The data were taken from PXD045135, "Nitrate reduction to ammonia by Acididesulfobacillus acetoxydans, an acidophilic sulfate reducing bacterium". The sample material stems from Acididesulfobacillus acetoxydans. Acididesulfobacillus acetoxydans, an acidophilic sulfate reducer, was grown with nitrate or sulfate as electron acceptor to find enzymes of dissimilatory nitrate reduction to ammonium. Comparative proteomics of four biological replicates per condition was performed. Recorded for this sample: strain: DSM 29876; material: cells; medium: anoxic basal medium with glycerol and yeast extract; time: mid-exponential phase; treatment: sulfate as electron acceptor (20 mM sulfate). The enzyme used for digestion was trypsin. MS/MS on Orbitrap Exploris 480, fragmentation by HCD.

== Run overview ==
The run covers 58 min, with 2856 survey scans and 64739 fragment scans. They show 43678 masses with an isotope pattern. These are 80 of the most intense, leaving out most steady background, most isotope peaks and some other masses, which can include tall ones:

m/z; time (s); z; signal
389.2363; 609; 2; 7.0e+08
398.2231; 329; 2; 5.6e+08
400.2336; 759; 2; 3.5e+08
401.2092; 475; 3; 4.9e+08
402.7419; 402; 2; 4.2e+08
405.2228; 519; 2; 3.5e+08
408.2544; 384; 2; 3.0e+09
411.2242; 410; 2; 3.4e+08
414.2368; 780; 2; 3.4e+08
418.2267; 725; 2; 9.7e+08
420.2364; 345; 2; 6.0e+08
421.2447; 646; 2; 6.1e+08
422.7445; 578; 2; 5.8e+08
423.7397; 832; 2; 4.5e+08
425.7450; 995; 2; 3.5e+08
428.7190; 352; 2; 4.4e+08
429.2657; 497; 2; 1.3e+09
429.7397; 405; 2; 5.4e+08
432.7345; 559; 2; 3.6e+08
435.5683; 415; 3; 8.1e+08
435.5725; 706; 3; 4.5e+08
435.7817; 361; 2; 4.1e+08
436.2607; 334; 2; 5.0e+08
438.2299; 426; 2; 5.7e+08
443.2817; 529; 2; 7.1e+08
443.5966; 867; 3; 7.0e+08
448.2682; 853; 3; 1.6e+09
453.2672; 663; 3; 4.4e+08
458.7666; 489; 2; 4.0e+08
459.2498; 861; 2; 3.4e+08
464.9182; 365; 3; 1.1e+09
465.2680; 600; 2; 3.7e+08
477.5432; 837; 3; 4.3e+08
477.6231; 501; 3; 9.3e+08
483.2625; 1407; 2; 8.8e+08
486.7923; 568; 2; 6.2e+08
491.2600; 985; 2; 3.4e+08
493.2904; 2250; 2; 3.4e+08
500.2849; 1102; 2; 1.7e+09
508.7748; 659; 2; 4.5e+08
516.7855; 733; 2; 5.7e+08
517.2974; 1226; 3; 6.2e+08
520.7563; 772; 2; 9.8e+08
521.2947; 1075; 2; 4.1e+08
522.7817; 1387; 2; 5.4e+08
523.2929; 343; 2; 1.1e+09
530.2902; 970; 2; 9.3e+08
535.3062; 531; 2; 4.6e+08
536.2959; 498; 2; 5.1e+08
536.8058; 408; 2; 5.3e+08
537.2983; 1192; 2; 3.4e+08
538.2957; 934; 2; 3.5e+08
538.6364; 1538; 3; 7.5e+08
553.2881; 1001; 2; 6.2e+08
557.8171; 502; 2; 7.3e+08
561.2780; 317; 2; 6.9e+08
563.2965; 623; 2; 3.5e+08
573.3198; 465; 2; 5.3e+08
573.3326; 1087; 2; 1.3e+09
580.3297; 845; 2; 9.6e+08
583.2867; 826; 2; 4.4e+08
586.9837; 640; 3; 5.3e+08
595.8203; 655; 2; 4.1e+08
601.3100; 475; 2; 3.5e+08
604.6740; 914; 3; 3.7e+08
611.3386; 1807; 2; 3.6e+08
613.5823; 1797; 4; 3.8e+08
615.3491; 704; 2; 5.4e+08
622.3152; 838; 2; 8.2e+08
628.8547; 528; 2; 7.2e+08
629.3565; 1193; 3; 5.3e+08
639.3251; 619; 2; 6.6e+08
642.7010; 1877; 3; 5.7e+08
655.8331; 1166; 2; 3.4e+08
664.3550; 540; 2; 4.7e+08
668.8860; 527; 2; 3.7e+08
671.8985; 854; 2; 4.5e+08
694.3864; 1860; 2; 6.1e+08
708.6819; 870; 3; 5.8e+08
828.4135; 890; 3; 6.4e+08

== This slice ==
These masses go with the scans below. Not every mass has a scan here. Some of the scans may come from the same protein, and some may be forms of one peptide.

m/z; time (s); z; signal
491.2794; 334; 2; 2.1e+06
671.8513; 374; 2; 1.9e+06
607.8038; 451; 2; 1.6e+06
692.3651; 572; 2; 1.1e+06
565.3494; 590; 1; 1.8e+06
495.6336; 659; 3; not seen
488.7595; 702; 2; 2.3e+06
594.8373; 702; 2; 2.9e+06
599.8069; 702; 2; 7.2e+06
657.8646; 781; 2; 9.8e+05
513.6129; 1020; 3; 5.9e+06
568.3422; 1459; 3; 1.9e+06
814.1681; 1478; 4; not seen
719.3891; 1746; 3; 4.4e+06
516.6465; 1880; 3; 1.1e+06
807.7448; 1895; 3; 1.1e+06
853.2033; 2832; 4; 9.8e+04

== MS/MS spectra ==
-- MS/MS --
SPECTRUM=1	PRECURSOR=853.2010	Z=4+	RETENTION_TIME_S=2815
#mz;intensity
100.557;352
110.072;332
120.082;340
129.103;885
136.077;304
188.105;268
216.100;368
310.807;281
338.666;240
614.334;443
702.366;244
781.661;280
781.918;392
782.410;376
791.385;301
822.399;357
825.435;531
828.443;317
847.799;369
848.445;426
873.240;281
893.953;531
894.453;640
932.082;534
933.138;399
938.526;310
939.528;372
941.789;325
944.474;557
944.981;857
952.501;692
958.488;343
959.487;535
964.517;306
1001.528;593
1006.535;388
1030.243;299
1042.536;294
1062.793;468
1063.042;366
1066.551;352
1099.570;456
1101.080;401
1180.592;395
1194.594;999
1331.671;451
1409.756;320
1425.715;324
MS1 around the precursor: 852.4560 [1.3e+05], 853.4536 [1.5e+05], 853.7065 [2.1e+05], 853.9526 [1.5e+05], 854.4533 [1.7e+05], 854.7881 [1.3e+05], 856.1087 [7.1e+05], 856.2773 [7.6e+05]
Match: SYLHIPNIISAAELTGVDAIHPGYGFLAENAR
Chance of being right: 90%
Protein: Biotin carboxylase (DEACI_2501, A0A8S0WZR5)
Annotated peaks: 110.072 [imm. H]; 120.082 [imm. F]; 136.077 [imm. Y]; 614.334 [b5]; 825.435 [b7]; 893.953 [y17 2+]; 894.453 [y17 2+ 13C]; 938.526 [b8]; 944.474 [y18 2+]; 944.981 [y18 2+ 13C]; 1099.570 [b21-H2O 2+]; 1101.080 [y21 2+]; 1194.594 [y11]; 1331.671 [y12]; 1409.756 [b13]

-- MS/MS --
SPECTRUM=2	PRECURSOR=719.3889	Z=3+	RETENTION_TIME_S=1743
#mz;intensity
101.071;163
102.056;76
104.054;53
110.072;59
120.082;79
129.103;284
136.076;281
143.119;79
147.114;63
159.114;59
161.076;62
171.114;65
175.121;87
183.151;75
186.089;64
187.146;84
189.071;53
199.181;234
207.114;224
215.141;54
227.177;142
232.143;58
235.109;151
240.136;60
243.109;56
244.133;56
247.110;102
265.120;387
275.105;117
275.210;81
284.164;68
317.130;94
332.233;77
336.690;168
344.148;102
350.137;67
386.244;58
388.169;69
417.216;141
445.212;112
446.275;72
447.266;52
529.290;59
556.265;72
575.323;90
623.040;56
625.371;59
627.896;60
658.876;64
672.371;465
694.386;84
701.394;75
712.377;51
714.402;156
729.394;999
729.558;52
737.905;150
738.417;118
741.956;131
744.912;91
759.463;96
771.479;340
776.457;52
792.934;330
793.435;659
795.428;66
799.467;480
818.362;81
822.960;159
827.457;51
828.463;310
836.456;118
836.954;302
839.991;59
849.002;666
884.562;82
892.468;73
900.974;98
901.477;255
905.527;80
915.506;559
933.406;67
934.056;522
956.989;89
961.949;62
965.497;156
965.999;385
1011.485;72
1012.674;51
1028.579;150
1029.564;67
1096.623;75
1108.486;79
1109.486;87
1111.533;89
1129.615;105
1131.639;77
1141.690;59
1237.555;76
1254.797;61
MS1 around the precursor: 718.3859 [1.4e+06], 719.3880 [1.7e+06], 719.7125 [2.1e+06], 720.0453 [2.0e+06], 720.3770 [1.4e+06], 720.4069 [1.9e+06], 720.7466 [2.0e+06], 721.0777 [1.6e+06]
Match: LLEESPSSAITPELRLGMGR
Chance of being right: 90%
Protein: Biotin carboxylase (DEACI_2501, A0A8S0WZR5)
Annotated peaks: 102.056 [imm. E]; 104.054 [imm. M]; 175.121 [y1]; 199.181 [a2]; 227.177 [b2]; 232.143 [y2]; 336.690 [y6-NH3 2+]; 672.371 [y6-NH3]; 792.934 [y15 2+]; 827.457 [y16-H2O 2+]; 836.456 [y16 2+]; 892.468 [y17-NH3 2+]; 900.974 [y17 2+]; 956.989 [y18-NH3 2+]; 965.497 [y18 2+]; 1028.579 [y9]; 1129.615 [y10]
Likely also present: GMQATNTGGPITISVGPETLGR (3+), giving 189.071 [b2]; 317.130 [b3]; 388.169 [b4]; 446.275 [y4]; 575.323 [y5]; 729.394 [y7]; 828.463 [y8]

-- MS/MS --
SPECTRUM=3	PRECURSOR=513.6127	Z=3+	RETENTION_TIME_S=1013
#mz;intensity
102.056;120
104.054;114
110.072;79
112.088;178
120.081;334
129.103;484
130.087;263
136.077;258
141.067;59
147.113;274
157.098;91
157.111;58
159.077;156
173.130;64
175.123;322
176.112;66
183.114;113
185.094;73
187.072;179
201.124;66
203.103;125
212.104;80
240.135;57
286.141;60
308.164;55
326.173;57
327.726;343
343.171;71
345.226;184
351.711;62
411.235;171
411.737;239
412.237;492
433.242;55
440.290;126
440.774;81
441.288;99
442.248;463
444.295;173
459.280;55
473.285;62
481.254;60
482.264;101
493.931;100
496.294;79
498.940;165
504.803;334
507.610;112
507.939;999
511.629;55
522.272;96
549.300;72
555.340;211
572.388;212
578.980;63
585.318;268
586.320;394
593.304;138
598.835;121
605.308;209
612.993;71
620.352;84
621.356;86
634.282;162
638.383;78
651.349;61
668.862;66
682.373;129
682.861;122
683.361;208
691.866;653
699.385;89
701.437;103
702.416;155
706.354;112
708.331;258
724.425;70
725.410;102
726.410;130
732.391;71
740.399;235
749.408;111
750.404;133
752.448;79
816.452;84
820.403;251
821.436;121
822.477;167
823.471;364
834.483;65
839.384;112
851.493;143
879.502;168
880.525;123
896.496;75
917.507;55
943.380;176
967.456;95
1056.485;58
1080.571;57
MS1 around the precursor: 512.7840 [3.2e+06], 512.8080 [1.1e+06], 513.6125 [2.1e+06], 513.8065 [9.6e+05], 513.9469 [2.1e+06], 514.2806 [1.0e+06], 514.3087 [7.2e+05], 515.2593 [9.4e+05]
Match: RGEVYTNFIQRR
Chance of being right: 99%
Protein: Biotin carboxylase (DEACI_2501, A0A8S0WZR5)
Annotated peaks: 102.056 [imm. E]; 112.088 [imm. R-NH3]; 120.081 [imm. F]; 136.077 [imm. Y]; 157.111 [y1-H2O]; 175.123 [y1]; 286.141 [GEV internal]; 343.171 [b3]; 351.711 [y5-NH3 2+]; 442.248 [b4]; 459.280 [y3]; 507.610 [precursor-H2O 3+]; 507.939 [precursor-NH3 3+]; 549.300 [y8 2+]; 555.340 [y4-NH3]; 598.835 [y9 2+]; 605.308 [b5]; 682.861 [b11 2+]; 683.361 [y11-NH3 2+]; 691.866 [y11 2+]; 702.416 [y5-NH3]; 706.354 [b6]; 816.452 [y6-NH3]; 820.403 [b7]; 917.507 [y7-NH3]; 967.456 [b8]; 1080.571 [y8-NH3]

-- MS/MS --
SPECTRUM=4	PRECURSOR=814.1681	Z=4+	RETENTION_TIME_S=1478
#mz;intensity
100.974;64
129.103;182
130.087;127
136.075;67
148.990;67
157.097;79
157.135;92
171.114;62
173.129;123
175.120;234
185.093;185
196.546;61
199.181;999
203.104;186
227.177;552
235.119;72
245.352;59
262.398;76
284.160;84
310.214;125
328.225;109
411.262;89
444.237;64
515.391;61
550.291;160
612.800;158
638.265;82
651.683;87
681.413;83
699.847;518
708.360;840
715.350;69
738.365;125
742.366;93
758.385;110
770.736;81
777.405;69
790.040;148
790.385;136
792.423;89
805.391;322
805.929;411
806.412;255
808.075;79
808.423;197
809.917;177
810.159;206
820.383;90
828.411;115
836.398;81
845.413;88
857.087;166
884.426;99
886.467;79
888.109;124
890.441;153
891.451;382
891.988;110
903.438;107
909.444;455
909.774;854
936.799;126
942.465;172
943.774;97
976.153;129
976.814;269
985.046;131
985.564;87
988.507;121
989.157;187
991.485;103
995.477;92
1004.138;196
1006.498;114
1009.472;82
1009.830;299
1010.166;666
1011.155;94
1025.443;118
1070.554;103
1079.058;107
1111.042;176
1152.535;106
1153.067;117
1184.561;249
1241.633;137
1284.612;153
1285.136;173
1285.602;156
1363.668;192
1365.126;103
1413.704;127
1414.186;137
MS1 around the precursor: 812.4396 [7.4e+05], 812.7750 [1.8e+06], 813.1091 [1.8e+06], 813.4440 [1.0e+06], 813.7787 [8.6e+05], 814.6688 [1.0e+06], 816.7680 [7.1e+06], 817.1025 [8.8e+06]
Match: IITTVGTSIFSNYDNERKDM[Oxidation]RDHLNGIK
Chance of being right: 90%
Protein: CRISPR-associated protein APE2256 (DEACI_0431, A0A8S0WQR9)
Annotated peaks: 129.103 [y1-H2O]; 130.087 [y1-NH3]; 136.075 [imm. Y]; 199.181 [a2]; 227.177 [b2]; 310.214 [b3-H2O]; 328.225 [b3]; 411.262 [b4-H2O]; 550.291 [y9 2+]; 681.413 [y6]; 790.040 [y19 3+]; 809.917 [precursor-NH3 4+]; 890.441 [y22 3+]; 909.444 [y23 3+]; 909.774 [y23 3+ 13C]; 942.465 [y24 3+]; 976.153 [y25 3+]; 1009.830 [y26 3+]; 1010.166 [y26 3+ 13C]; 1111.042 [y18 2+]; 1184.561 [y19 2+]; 1284.612 [y21 2+]; 1363.668 [y23 2+]

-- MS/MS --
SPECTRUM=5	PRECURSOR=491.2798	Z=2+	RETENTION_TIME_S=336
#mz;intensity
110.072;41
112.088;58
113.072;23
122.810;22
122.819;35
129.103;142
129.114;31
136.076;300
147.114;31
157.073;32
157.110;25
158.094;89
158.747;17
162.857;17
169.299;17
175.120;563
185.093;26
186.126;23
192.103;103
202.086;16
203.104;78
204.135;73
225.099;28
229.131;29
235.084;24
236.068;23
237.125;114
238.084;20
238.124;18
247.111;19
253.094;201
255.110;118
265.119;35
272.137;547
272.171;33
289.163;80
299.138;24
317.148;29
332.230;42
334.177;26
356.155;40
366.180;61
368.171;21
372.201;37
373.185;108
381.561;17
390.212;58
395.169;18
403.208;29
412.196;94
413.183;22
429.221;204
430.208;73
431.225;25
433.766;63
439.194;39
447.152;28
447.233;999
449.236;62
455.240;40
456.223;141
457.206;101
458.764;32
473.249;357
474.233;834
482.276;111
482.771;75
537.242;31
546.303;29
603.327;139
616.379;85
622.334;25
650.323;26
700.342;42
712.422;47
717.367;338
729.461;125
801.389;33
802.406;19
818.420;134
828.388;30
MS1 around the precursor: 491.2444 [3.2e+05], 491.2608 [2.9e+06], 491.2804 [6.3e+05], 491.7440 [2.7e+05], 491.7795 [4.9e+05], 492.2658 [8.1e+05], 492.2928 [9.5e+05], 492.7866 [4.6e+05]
Match: DHLNGIKGK
Chance of being right: 99%
Protein: CRISPR-associated protein APE2256 (DEACI_0431, A0A8S0WQR9)
Annotated peaks: 110.072 [imm. H]; 129.103 [y1-H2O]; 147.114 [y1]; 186.126 [y2-H2O]; 204.135 [y2]; 225.099 [a2]; 235.084 [b2-H2O]; 253.094 [b2]; 332.230 [y3]; 366.180 [b3]; 433.766 [y8 2+]; 482.276 [precursor-H2O 2+]; 482.771 [precursor-NH3 2+]; 537.242 [b5]; 616.379 [y6]; 622.334 [a6]; 650.323 [b6]; 729.461 [y7]; 818.420 [b8-NH3]

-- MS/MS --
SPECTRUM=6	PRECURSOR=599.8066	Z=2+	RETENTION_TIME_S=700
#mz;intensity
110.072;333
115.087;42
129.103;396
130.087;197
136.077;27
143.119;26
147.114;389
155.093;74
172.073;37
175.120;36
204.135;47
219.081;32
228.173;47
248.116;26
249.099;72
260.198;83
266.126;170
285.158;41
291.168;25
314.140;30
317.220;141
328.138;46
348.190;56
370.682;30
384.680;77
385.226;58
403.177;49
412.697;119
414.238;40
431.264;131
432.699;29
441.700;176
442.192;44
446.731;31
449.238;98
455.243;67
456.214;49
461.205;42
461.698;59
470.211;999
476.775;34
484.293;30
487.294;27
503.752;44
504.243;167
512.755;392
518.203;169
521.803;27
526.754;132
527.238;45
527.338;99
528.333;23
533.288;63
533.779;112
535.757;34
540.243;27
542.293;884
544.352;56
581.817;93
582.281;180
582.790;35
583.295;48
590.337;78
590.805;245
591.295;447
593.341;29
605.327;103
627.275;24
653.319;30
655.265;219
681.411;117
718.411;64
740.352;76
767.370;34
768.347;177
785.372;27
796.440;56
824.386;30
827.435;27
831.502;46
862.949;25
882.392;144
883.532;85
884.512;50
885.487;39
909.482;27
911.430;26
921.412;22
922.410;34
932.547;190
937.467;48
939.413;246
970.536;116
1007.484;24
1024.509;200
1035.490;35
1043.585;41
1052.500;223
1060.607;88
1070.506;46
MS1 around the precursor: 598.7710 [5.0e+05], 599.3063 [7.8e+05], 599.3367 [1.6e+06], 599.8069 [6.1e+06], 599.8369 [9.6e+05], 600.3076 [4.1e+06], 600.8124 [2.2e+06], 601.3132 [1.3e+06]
Match: DMRDHLNGIK
Chance of being right: 99%
Protein: CRISPR-associated protein APE2256 (DEACI_0431, A0A8S0WQR9)
Annotated peaks: 110.072 [imm. H]; 129.103 [y1-H2O]; 130.087 [y1-NH3]; 147.114 [y1]; 172.073 [NG internal]; 219.081 [a2]; 260.198 [y2]; 285.158 [LNG internal]; 317.220 [y3]; 328.138 [b5 2+]; 384.680 [b6 2+]; 403.177 [b3]; 414.238 [y4-NH3]; 431.264 [y4]; 432.699 [b7-H2O 2+]; 441.700 [b7 2+]; 461.205 [b8-H2O 2+]; 461.698 [b8-NH3 2+]; 470.211 [b8 2+]; 476.775 [y8 2+]; 518.203 [b4]; 526.754 [b9 2+]; 533.288 [y9-H2O 2+]; 533.779 [y9-NH3 2+]; 542.293 [y9 2+]; 544.352 [y5]; 590.805 [precursor-H2O 2+]; 591.295 [precursor-NH3 2+]; 655.265 [b5]; 681.411 [y6]; 740.352 [a6]; 768.347 [b6]; 796.440 [y7]; 882.392 [b7]; 921.412 [b8-H2O]; 939.413 [b8]; 1024.509 [a9]; 1052.500 [b9]
Likely also present: HQTLLGVTGSGK (2+), giving 204.135 [y2]; 266.126 [b2]; 291.168 [y3]; 348.190 [y4]; 449.238 [y5]; 593.341 [b5]; 605.327 [y7]; 718.411 [y8]; 831.502 [y9]; 932.547 [y10]; 1060.607 [y11]

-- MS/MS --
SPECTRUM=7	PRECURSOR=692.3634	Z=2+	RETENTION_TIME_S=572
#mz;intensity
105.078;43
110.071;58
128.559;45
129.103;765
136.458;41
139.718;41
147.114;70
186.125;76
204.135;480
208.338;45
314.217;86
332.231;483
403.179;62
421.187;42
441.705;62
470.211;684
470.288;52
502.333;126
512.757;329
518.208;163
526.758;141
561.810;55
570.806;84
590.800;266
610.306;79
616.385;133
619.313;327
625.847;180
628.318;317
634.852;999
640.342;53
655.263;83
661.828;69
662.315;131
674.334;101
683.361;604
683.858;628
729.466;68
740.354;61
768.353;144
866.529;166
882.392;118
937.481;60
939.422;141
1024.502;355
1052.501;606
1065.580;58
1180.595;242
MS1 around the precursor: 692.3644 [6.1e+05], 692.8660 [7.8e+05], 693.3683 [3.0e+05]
Relative to scan 6, this peptide measures about 185.11 Da heavier. Shared peaks include that scan's b6, b7, b7 2+, b8, b8 2+, b9, b9 2+ and y1. Shifted by that mass, divided by the ion's charge: that scan's y3 to 502.333 (y5 here), y4 to 616.385 (y6 here), y5 to 729.466 (y7 here), y6 to 866.529 (y8 here), y9 2+ to 634.852 (y11 2+ here).
Match: DMRDHLNGIKGK
Chance of being right: 99%
Protein: CRISPR-associated protein APE2256 (DEACI_0431, A0A8S0WQR9)
Annotated peaks: 110.071 [imm. H]; 129.103 [y1-H2O]; 147.114 [y1]; 186.125 [y2-H2O]; 204.135 [y2]; 332.231 [y3]; 403.179 [b3]; 441.705 [b7 2+]; 470.211 [b8 2+]; 502.333 [y5]; 518.208 [b4]; 526.758 [b9 2+]; 590.800 [b10 2+]; 610.306 [b11-H2O 2+]; 616.385 [y6]; 619.313 [b11 2+]; 625.847 [y11-H2O 2+]; 634.852 [y11 2+]; 655.263 [b5]; 683.361 [precursor-H2O 2+]; 683.858 [precursor-NH3 2+]; 729.466 [y7]; 740.354 [a6]; 768.353 [b6]; 866.529 [y8]; 882.392 [b7]; 939.422 [b8]; 1024.502 [a9]; 1052.501 [b9]; 1180.595 [b10]

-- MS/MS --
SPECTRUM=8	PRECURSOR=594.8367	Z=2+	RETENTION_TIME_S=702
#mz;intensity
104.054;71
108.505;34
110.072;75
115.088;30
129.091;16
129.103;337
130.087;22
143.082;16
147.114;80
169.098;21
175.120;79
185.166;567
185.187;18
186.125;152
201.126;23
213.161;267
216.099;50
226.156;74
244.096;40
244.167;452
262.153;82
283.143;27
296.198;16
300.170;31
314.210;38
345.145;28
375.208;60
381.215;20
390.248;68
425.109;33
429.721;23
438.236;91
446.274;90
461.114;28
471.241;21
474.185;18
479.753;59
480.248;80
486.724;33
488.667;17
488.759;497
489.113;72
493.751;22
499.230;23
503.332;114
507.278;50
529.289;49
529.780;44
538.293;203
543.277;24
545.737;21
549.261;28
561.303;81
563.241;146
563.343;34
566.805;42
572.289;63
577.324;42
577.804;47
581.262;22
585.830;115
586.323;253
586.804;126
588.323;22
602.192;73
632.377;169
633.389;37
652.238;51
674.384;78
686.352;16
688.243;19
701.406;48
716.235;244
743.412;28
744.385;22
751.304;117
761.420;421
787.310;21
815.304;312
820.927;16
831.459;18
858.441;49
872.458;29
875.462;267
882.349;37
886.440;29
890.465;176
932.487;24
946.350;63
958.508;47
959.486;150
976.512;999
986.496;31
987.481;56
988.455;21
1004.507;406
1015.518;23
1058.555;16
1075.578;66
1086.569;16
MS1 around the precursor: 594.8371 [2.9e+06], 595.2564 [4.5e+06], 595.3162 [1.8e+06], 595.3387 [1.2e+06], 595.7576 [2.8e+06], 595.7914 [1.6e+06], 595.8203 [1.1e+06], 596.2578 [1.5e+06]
Match: LVTNEELKSR
Chance of being right: 99%
Protein: Hypoxanthine phosphoribosyltransferase (DEACI_1625, A0A8S0WFE5)
Annotated peaks: 175.120 [y1]; 185.166 [a2]; 201.126 [VT internal]; 213.161 [b2]; 216.099 [TN internal]; 244.096 [NE internal]; 262.153 [y2]; 296.198 [b3-H2O]; 314.210 [b3]; 345.145 [TNE internal]; 381.215 [y6 2+]; 390.248 [y3]; 429.721 [y7-NH3 2+]; 438.236 [y7 2+]; 474.185 [TNEE internal]; 479.753 [y8-H2O 2+]; 480.248 [y8-NH3 2+]; 488.759 [y8 2+]; 503.332 [y4]; 529.289 [y9-H2O 2+]; 529.780 [y9-NH3 2+]; 538.293 [y9 2+]; 585.830 [precursor-H2O 2+]; 586.323 [precursor-NH3 2+]; 632.377 [y5]; 743.412 [y6-H2O]; 761.420 [y6]; 858.441 [y7-NH3]; 875.462 [y7]; 958.508 [y8-H2O]; 959.486 [y8-NH3]; 976.512 [y8]; 1058.555 [y9-NH3]; 1075.578 [y9]

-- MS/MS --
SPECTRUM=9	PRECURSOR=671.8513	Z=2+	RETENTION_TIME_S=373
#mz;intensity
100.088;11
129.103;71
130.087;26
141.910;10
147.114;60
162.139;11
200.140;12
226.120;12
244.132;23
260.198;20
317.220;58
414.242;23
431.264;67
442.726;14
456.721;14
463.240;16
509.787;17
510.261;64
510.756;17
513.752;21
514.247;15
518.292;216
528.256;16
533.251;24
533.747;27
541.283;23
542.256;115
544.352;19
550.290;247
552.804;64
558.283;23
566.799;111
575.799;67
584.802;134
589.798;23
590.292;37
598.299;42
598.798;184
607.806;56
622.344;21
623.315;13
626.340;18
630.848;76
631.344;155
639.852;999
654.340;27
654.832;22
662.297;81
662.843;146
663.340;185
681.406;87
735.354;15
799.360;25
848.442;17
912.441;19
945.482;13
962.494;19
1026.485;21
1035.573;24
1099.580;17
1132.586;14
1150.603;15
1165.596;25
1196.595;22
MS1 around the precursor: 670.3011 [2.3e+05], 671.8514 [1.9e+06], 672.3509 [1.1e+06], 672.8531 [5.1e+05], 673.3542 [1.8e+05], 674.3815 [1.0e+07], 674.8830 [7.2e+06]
Against scan 6, the neutral mass is about 144.09 Da heavier. Recurring here: that scan's y1, y2, y3, y4, y5 and y6. Shifted by that mass, divided by the ion's charge: scan 6's b4 to 662.297 (b5 here), b5 to 799.360 (b6 here), b6 to 912.441 (b7 here), b6 2+ to 456.721 (b7 2+ here), b7 to 1026.485 (b8 here).
Match: KDM[Oxidation]RDHLNGIK
Chance of being right: 99%
Protein: CRISPR-associated protein APE2256 (DEACI_0431, A0A8S0WQR9)
Annotated peaks: 129.103 [y1-H2O]; 130.087 [y1-NH3]; 147.114 [y1]; 226.120 [b2-H2O]; 244.132 [b2]; 260.198 [y2]; 317.220 [y3]; 414.242 [y4-NH3]; 431.264 [y4]; 456.721 [b7 2+]; 513.752 [b8 2+]; 518.292 [y9-CH4SO 2+]; 533.251 [b9-H2O 2+]; 533.747 [b9-NH3 2+]; 541.283 [y9-H2O 2+]; 542.256 [b9 2+]; 544.352 [y5]; 550.290 [y9 2+]; 589.798 [b10-H2O 2+]; 590.292 [b10-NH3 2+]; 598.299 [b5-CH4SO]; 598.798 [b10 2+]; 607.806 [y10 2+]; 639.852 [precursor-CH4SO 2+]; 662.297 [b5]; 662.843 [precursor-H2O 2+]; 663.340 [precursor-NH3 2+]; 681.406 [y6]; 735.354 [b6-CH4SO]; 799.360 [b6]; 848.442 [b7-CH4SO]; 912.441 [b7]; 1026.485 [b8]; 1035.573 [y9-CH4SO]; 1099.580 [y9]; 1132.586 [b10-CH4SO]; 1150.603 [y10-CH4SO]; 1196.595 [b10]

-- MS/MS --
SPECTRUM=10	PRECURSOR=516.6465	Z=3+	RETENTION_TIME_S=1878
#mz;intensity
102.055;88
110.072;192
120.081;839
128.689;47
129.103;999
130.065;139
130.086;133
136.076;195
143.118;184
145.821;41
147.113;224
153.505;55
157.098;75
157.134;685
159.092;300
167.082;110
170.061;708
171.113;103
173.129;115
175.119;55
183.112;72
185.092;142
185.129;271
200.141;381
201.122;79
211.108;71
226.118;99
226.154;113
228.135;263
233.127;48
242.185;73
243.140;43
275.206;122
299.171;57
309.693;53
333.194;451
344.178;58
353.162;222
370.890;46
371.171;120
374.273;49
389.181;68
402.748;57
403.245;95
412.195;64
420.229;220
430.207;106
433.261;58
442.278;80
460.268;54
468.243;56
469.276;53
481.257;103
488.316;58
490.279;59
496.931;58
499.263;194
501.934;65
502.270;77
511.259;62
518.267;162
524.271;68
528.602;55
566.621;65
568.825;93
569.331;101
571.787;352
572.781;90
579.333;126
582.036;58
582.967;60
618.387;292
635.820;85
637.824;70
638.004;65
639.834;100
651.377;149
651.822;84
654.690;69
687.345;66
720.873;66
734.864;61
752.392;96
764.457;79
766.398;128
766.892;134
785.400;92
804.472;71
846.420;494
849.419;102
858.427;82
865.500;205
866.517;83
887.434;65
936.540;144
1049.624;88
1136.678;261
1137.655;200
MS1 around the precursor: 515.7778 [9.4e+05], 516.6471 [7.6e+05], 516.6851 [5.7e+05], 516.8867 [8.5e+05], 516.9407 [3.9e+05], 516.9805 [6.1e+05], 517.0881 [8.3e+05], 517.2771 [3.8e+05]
Match: ALNISLATLYNKVK
Chance of being right: 98%
Protein: RNA polymerase sigma factor 54 interaction domain protein (DEACI_1802, A0A8S0W7U7)
Annotated peaks: 129.103 [y1-H2O]; 130.086 [y1-NH3]; 136.076 [imm. Y]; 147.113 [y1]; 157.134 [a2]; 185.129 [b2]; 299.171 [b3]; 374.273 [y3]; 433.261 [y7 2+]; 460.268 [y8-NH3 2+]; 488.316 [y4]; 568.825 [y10 2+]; 569.331 [y10 2+ 13C]; 651.377 [y5]; 764.457 [y6]; 865.500 [y7]; 936.540 [y8]; 1049.624 [y9]; 1136.678 [y10]

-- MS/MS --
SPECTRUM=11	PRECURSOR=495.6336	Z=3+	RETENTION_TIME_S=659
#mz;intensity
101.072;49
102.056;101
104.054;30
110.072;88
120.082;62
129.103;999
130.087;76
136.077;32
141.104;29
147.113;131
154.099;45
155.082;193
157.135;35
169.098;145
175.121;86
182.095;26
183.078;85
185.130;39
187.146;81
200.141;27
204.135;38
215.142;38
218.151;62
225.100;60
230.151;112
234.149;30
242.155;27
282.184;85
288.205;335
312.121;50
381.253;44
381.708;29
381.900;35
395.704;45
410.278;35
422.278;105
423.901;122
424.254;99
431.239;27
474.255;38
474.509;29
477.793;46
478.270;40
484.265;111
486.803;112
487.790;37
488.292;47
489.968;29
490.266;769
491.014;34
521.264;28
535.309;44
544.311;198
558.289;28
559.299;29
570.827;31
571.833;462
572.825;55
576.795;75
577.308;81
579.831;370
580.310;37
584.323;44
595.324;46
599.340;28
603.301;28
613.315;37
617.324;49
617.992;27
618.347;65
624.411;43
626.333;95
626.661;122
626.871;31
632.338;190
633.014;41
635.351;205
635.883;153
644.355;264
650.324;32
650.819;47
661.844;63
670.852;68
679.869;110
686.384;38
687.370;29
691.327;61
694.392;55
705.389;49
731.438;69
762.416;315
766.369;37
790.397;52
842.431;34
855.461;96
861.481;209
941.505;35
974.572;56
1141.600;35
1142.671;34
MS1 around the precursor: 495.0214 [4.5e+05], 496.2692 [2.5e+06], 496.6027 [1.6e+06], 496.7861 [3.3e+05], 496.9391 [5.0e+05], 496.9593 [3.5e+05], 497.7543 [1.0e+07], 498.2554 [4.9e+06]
Match: LTKPAIVGSSKDIR
Chance of being right: 99%
Protein: RNA polymerase sigma factor 54 interaction domain protein (DEACI_1802, A0A8S0W7U7)
Annotated peaks: 175.121 [y1]; 187.146 [a2]; 215.142 [b2]; 282.184 [PAI internal]; 288.205 [y2]; 381.253 [PAIV internal]; 381.708 [y7 2+]; 410.278 [KPAI internal]; 422.278 [b4-H2O]; 424.254 [y12 3+]; 431.239 [y8 2+]; 477.793 [b10 2+]; 487.790 [y9 2+]; 489.968 [precursor-NH3 3+]; 571.833 [y11 2+]; 599.340 [b12 2+]; 618.347 [y5]; 624.411 [b6]; 626.871 [y12-H2O 2+]; 635.883 [y12 2+]; 687.370 [y6-H2O]; 705.389 [y6]; 762.416 [y7]; 861.481 [y8]; 974.572 [y9]; 1142.671 [y11]

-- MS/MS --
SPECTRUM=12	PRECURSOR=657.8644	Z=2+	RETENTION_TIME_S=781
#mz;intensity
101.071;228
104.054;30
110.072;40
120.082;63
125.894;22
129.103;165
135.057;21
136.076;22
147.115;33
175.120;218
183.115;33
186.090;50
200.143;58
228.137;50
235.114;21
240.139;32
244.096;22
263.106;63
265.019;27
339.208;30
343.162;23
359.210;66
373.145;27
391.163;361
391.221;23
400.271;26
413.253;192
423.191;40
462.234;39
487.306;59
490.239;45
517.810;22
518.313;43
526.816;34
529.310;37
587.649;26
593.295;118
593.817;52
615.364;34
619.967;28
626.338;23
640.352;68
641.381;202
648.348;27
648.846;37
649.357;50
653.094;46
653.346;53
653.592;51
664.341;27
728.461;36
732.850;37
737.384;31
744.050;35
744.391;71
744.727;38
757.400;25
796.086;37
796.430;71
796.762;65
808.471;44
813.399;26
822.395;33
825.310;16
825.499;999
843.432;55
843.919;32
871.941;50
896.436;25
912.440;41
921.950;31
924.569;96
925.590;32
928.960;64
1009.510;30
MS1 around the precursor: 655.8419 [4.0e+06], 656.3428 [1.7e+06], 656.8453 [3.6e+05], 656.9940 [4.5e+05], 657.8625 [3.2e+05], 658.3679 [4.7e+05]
Match: FDQVPLQKPRS
Chance of being right: 99%
Protein: CRISPR-associated protein APE2256 (DEACI_0431, A0A8S0WQR9)
Annotated peaks: 101.071 [imm. Q]; 120.082 [imm. F]; 200.143 [QV-CO internal]; 228.137 [QV internal]; 235.114 [a2]; 244.096 [DQ internal]; 263.106 [b2]; 339.208 [PLQ internal]; 343.162 [DQV internal]; 359.210 [y3]; 373.145 [b3-H2O]; 391.163 [b3]; 413.253 [y7 2+]; 487.306 [y4]; 490.239 [b4]; 517.810 [y9-H2O 2+]; 518.313 [y9-NH3 2+]; 526.816 [y9 2+]; 615.364 [y5]; 648.846 [precursor-H2O 2+]; 649.357 [precursor-NH3 2+]; 728.461 [y6]; 808.471 [y7-NH3]; 825.499 [y7]; 924.569 [y8]

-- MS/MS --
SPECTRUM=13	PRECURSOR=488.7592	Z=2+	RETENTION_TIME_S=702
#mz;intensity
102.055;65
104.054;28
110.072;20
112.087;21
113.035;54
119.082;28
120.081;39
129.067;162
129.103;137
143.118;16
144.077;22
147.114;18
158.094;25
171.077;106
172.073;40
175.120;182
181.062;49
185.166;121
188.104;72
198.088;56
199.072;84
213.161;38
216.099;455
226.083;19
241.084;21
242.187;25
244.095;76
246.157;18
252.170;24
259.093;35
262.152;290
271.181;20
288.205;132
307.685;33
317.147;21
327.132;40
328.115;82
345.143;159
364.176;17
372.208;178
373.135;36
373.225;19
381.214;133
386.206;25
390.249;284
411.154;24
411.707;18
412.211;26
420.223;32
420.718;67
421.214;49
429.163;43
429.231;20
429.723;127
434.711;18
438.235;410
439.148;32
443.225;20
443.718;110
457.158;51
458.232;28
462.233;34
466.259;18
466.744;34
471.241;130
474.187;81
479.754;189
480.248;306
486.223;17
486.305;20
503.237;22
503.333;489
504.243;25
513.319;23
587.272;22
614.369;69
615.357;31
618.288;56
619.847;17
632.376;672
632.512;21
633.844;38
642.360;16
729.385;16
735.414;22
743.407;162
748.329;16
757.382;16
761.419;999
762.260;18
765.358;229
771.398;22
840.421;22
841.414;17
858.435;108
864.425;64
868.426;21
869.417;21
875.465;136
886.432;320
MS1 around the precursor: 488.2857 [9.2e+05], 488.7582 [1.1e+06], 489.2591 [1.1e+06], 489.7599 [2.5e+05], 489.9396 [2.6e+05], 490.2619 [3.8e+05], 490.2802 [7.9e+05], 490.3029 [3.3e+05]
Relative to scan 8, the neutral mass is about 212.15 Da lighter. The two peak together, so the shorter may have broken off the longer in the ion source. Shared peaks include that scan's y2, y3, y4, y5, y6, y6 2+, y7 and y7 2+.
Match: TNEELKSR
Chance of being right: 99%
Protein: Hypoxanthine phosphoribosyltransferase (DEACI_1625, A0A8S0WFE5)
Annotated peaks: 102.055 [imm. E]; 112.087 [imm. R-NH3]; 158.094 [y1-NH3]; 175.120 [y1]; 188.104 [a2]; 198.088 [b2-H2O]; 199.072 [b2-NH3]; 216.099 [b2]; 226.083 [NE-H2O internal]; 241.084 [EE-H2O internal]; 242.187 [LK internal]; 244.095 [NE internal]; 252.170 [y4 2+]; 259.093 [EE internal]; 262.152 [y2]; 307.685 [y5-H2O 2+]; 317.147 [a3]; 327.132 [b3-H2O]; 328.115 [b3-NH3]; 345.143 [b3]; 372.208 [y6-H2O 2+]; 373.135 [NEE internal]; 373.225 [y3-NH3]; 381.214 [y6 2+]; 390.249 [y3]; 429.231 [y7-H2O 2+]; 429.723 [y7-NH3 2+]; 438.235 [y7 2+]; 457.158 [b4-NH3]; 474.187 [b4]; 479.754 [precursor-H2O 2+]; 480.248 [precursor-NH3 2+]; 486.223 [NEEL internal]; 486.305 [y4-NH3]; 503.333 [y4]; 587.272 [b5]; 614.369 [y5-H2O]; 632.376 [y5]; 743.407 [y6-H2O]; 761.419 [y6]; 858.435 [y7-NH3]; 875.465 [y7]

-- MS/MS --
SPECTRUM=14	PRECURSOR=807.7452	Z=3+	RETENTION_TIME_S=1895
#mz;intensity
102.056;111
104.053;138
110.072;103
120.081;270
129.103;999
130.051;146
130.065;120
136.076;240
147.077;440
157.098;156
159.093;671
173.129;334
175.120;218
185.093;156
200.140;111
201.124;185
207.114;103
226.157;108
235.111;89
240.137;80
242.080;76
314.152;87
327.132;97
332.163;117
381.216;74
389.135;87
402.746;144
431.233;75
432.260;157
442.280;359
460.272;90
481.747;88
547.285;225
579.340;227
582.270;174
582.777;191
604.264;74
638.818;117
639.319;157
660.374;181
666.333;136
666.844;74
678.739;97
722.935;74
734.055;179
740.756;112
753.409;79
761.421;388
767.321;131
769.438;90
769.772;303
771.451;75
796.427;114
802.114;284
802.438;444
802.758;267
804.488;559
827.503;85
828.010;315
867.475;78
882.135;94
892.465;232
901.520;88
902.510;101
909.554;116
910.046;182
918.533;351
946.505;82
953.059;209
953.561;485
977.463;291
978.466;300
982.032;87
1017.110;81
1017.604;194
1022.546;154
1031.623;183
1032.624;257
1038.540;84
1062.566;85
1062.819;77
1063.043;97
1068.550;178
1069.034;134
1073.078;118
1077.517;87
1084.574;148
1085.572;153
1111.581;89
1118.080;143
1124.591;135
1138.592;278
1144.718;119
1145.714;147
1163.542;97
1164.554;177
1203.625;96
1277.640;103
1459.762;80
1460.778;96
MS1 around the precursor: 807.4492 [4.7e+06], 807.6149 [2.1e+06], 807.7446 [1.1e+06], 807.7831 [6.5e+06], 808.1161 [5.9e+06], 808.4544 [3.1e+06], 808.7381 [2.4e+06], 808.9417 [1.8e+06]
Match: TVEIREIQDFLDKRSPDTMQ
Chance of being right: 90%
Protein: Uncharacterized protein (DEACI_0532, A0A8S0X3Q8)
Annotated peaks: 102.056 [imm. E]; 104.053 [imm. M]; 120.081 [imm. F]; 130.051 [y1-NH3]; 147.077 [y1]; 173.129 [a2]; 201.124 [b2]; 481.747 [y8 2+]; 1077.517 [y9]; 1084.574 [b9]; 1085.572 [b9 13C]; 1459.762 [b12]
Likely also present: DSGEKSYPIWLLLNPKHPAVR (3+), giving 175.120 [y1]; 389.135 [b4]; 442.280 [y4]; 579.340 [y5]; 604.264 [b6]; 804.488 [y7]; 918.533 [y8]; 977.463 [b9]; 1031.623 [y9]

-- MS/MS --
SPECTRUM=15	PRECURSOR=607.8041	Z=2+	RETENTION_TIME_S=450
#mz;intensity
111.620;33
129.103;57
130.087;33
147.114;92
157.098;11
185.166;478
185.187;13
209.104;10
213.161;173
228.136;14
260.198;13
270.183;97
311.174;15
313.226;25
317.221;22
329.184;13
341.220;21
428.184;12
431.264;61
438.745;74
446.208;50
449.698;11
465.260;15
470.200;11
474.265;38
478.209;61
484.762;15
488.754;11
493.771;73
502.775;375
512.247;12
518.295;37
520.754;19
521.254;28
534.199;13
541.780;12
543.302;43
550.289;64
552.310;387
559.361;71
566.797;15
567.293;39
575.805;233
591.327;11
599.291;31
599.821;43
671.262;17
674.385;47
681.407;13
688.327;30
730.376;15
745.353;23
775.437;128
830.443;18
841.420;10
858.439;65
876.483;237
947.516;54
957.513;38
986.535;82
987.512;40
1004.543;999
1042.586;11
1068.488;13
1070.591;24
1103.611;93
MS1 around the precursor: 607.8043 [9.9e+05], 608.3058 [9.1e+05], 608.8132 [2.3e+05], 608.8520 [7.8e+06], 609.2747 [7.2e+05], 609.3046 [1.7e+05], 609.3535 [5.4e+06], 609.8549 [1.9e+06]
Compared with scan 6, this peptide measures about 15.99 Da heavier. Recurring here: that scan's y1, y2, y3, y4 and y6. Shifted by that mass, divided by the ion's charge: that scan's b4 to 534.199, b5 to 671.262, b7 2+ to 449.698, b8 2+ to 478.209, b9 to 1068.488.
Match: DM[Oxidation]RDHLNGIK
Chance of being right: 90%
Protein: CRISPR-associated protein APE2256 (DEACI_0431, A0A8S0WQR9)
Annotated peaks: 129.103 [y1-H2O]; 130.087 [y1-NH3]; 147.114 [y1]; 260.198 [y2]; 317.221 [y3]; 431.264 [y4]; 449.698 [b7 2+]; 470.200 [b4-CH4SO]; 478.209 [b8 2+]; 534.199 [b4]; 541.780 [y9-NH3 2+]; 550.289 [y9 2+]; 575.805 [precursor-CH4SO 2+]; 599.291 [precursor-NH3 2+]; 671.262 [b5]; 681.407 [y6]; 1068.488 [b9]

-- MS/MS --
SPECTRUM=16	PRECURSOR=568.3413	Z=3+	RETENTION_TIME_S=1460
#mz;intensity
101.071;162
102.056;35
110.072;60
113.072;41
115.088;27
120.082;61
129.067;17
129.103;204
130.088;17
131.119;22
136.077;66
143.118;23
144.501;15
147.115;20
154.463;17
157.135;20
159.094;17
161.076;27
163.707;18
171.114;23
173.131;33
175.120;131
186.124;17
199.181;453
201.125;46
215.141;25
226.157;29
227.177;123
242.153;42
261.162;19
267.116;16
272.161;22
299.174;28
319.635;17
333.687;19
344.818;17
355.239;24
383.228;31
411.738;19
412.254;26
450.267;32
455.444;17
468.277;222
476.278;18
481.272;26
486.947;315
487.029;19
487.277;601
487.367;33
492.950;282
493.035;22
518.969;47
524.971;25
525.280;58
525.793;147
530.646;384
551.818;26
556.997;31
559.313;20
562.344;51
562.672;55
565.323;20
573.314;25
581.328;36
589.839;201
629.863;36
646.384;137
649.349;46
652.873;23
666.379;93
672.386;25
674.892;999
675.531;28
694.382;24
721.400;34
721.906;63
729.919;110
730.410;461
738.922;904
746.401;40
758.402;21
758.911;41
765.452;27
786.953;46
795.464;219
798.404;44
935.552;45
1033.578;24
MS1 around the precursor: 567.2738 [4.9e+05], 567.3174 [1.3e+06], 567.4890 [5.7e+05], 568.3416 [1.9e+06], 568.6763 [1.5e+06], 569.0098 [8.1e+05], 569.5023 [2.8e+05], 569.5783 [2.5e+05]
Match: LLQGLKDLGVTAYRR
Chance of being right: 99%
Protein: Transcription-repair-coupling factor (mfd, A0A8S0XAI6)
Annotated peaks: 101.071 [imm. Q]; 136.077 [imm. Y]; 143.118 [GL-CO internal]; 171.114 [GL internal]; 173.131 [VT-CO internal]; 175.120 [y1]; 199.181 [a2]; 201.125 [VT internal]; 227.177 [b2]; 242.153 [LQ internal]; 272.161 [VTA internal]; 299.174 [LQG internal]; 333.687 [y5 2+]; 355.239 [b3]; 383.228 [y6 2+]; 411.738 [y7 2+]; 412.254 [b4]; 450.267 [y12 3+]; 468.277 [y8 2+]; 476.278 [y3-H2O]; 492.950 [y13 3+]; 525.793 [y9 2+]; 530.646 [y14 3+]; 562.344 [precursor-H2O 3+]; 562.672 [precursor-NH3 3+]; 565.323 [y4]; 581.328 [y10-NH3 2+]; 589.839 [y10 2+]; 646.384 [y11 2+]; 649.349 [y5-NH3]; 666.379 [y5]; 674.892 [y12 2+]; 729.919 [y13-H2O 2+]; 730.410 [y13-NH3 2+]; 738.922 [y13 2+]; 765.452 [y6]; 786.953 [y14-NH3 2+]; 795.464 [y14 2+]; 935.552 [y8]

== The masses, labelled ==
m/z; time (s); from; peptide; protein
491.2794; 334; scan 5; DHLNGIKGK; CRISPR-associated protein APE2256 (A0A8S0WQR9)
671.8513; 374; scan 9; KDM[Oxidation]RDHLNGIK; CRISPR-associated protein APE2256 (A0A8S0WQR9)
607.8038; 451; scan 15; DM[Oxidation]RDHLNGIK; CRISPR-associated protein APE2256 (A0A8S0WQR9)
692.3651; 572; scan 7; DMRDHLNGIKGK; CRISPR-associated protein APE2256 (A0A8S0WQR9)
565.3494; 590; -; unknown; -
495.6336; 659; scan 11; LTKPAIVGSSKDIR; RNA polymerase sigma factor 54 interaction domain protein (A0A8S0W7U7)
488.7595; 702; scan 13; TNEELKSR; Hypoxanthine phosphoribosyltransferase (A0A8S0WFE5)
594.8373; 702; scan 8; LVTNEELKSR; Hypoxanthine phosphoribosyltransferase (A0A8S0WFE5)
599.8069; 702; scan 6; DMRDHLNGIK; CRISPR-associated protein APE2256 (A0A8S0WQR9)
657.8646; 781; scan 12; FDQVPLQKPRS; CRISPR-associated protein APE2256 (A0A8S0WQR9)
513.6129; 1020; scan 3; RGEVYTNFIQRR; Biotin carboxylase (A0A8S0WZR5)
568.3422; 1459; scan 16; LLQGLKDLGVTAYRR; mfd
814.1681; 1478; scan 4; IITTVGTSIFSNYDNERKDM[Oxidation]RDHLNGIK; CRISPR-associated protein APE2256 (A0A8S0WQR9)
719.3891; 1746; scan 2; LLEESPSSAITPELRLGMGR; Biotin carboxylase (A0A8S0WZR5)
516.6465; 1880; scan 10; ALNISLATLYNKVK; RNA polymerase sigma factor 54 interaction domain protein (A0A8S0W7U7)
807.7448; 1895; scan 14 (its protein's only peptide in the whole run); TVEIREIQDFLDKRSPDTMQ; Uncharacterized protein (A0A8S0X3Q8) (rests on one peptide)
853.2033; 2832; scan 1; SYLHIPNIISAAELTGVDAIHPGYGFLAENAR; Biotin carboxylase (A0A8S0WZR5)

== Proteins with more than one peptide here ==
- Scans 1, 2 and 3: 3 peptides of Biotin carboxylase (DEACI_2501, A0A8S0WZR5). These scans cover residues 59-90, 238-257 and 433-444 of its 448 residues.
- Scans 4, 5, 6, 7, 9, 12 and 15: 6 peptides of CRISPR-associated protein APE2256 (DEACI_0431, A0A8S0WQR9). These scans cover residues 4-33 and 384-394 of its 394 residues.
- Scans 8 and 13: 2 peptides of Hypoxanthine phosphoribosyltransferase (DEACI_1625, A0A8S0WFE5). These scans cover residues 9-18 of its 179 residues.
- Scans 10 and 11: 2 peptides of RNA polymerase sigma factor 54 interaction domain protein (DEACI_1802, A0A8S0W7U7). These scans cover residues 9-22 and 280-293 of its 299 residues.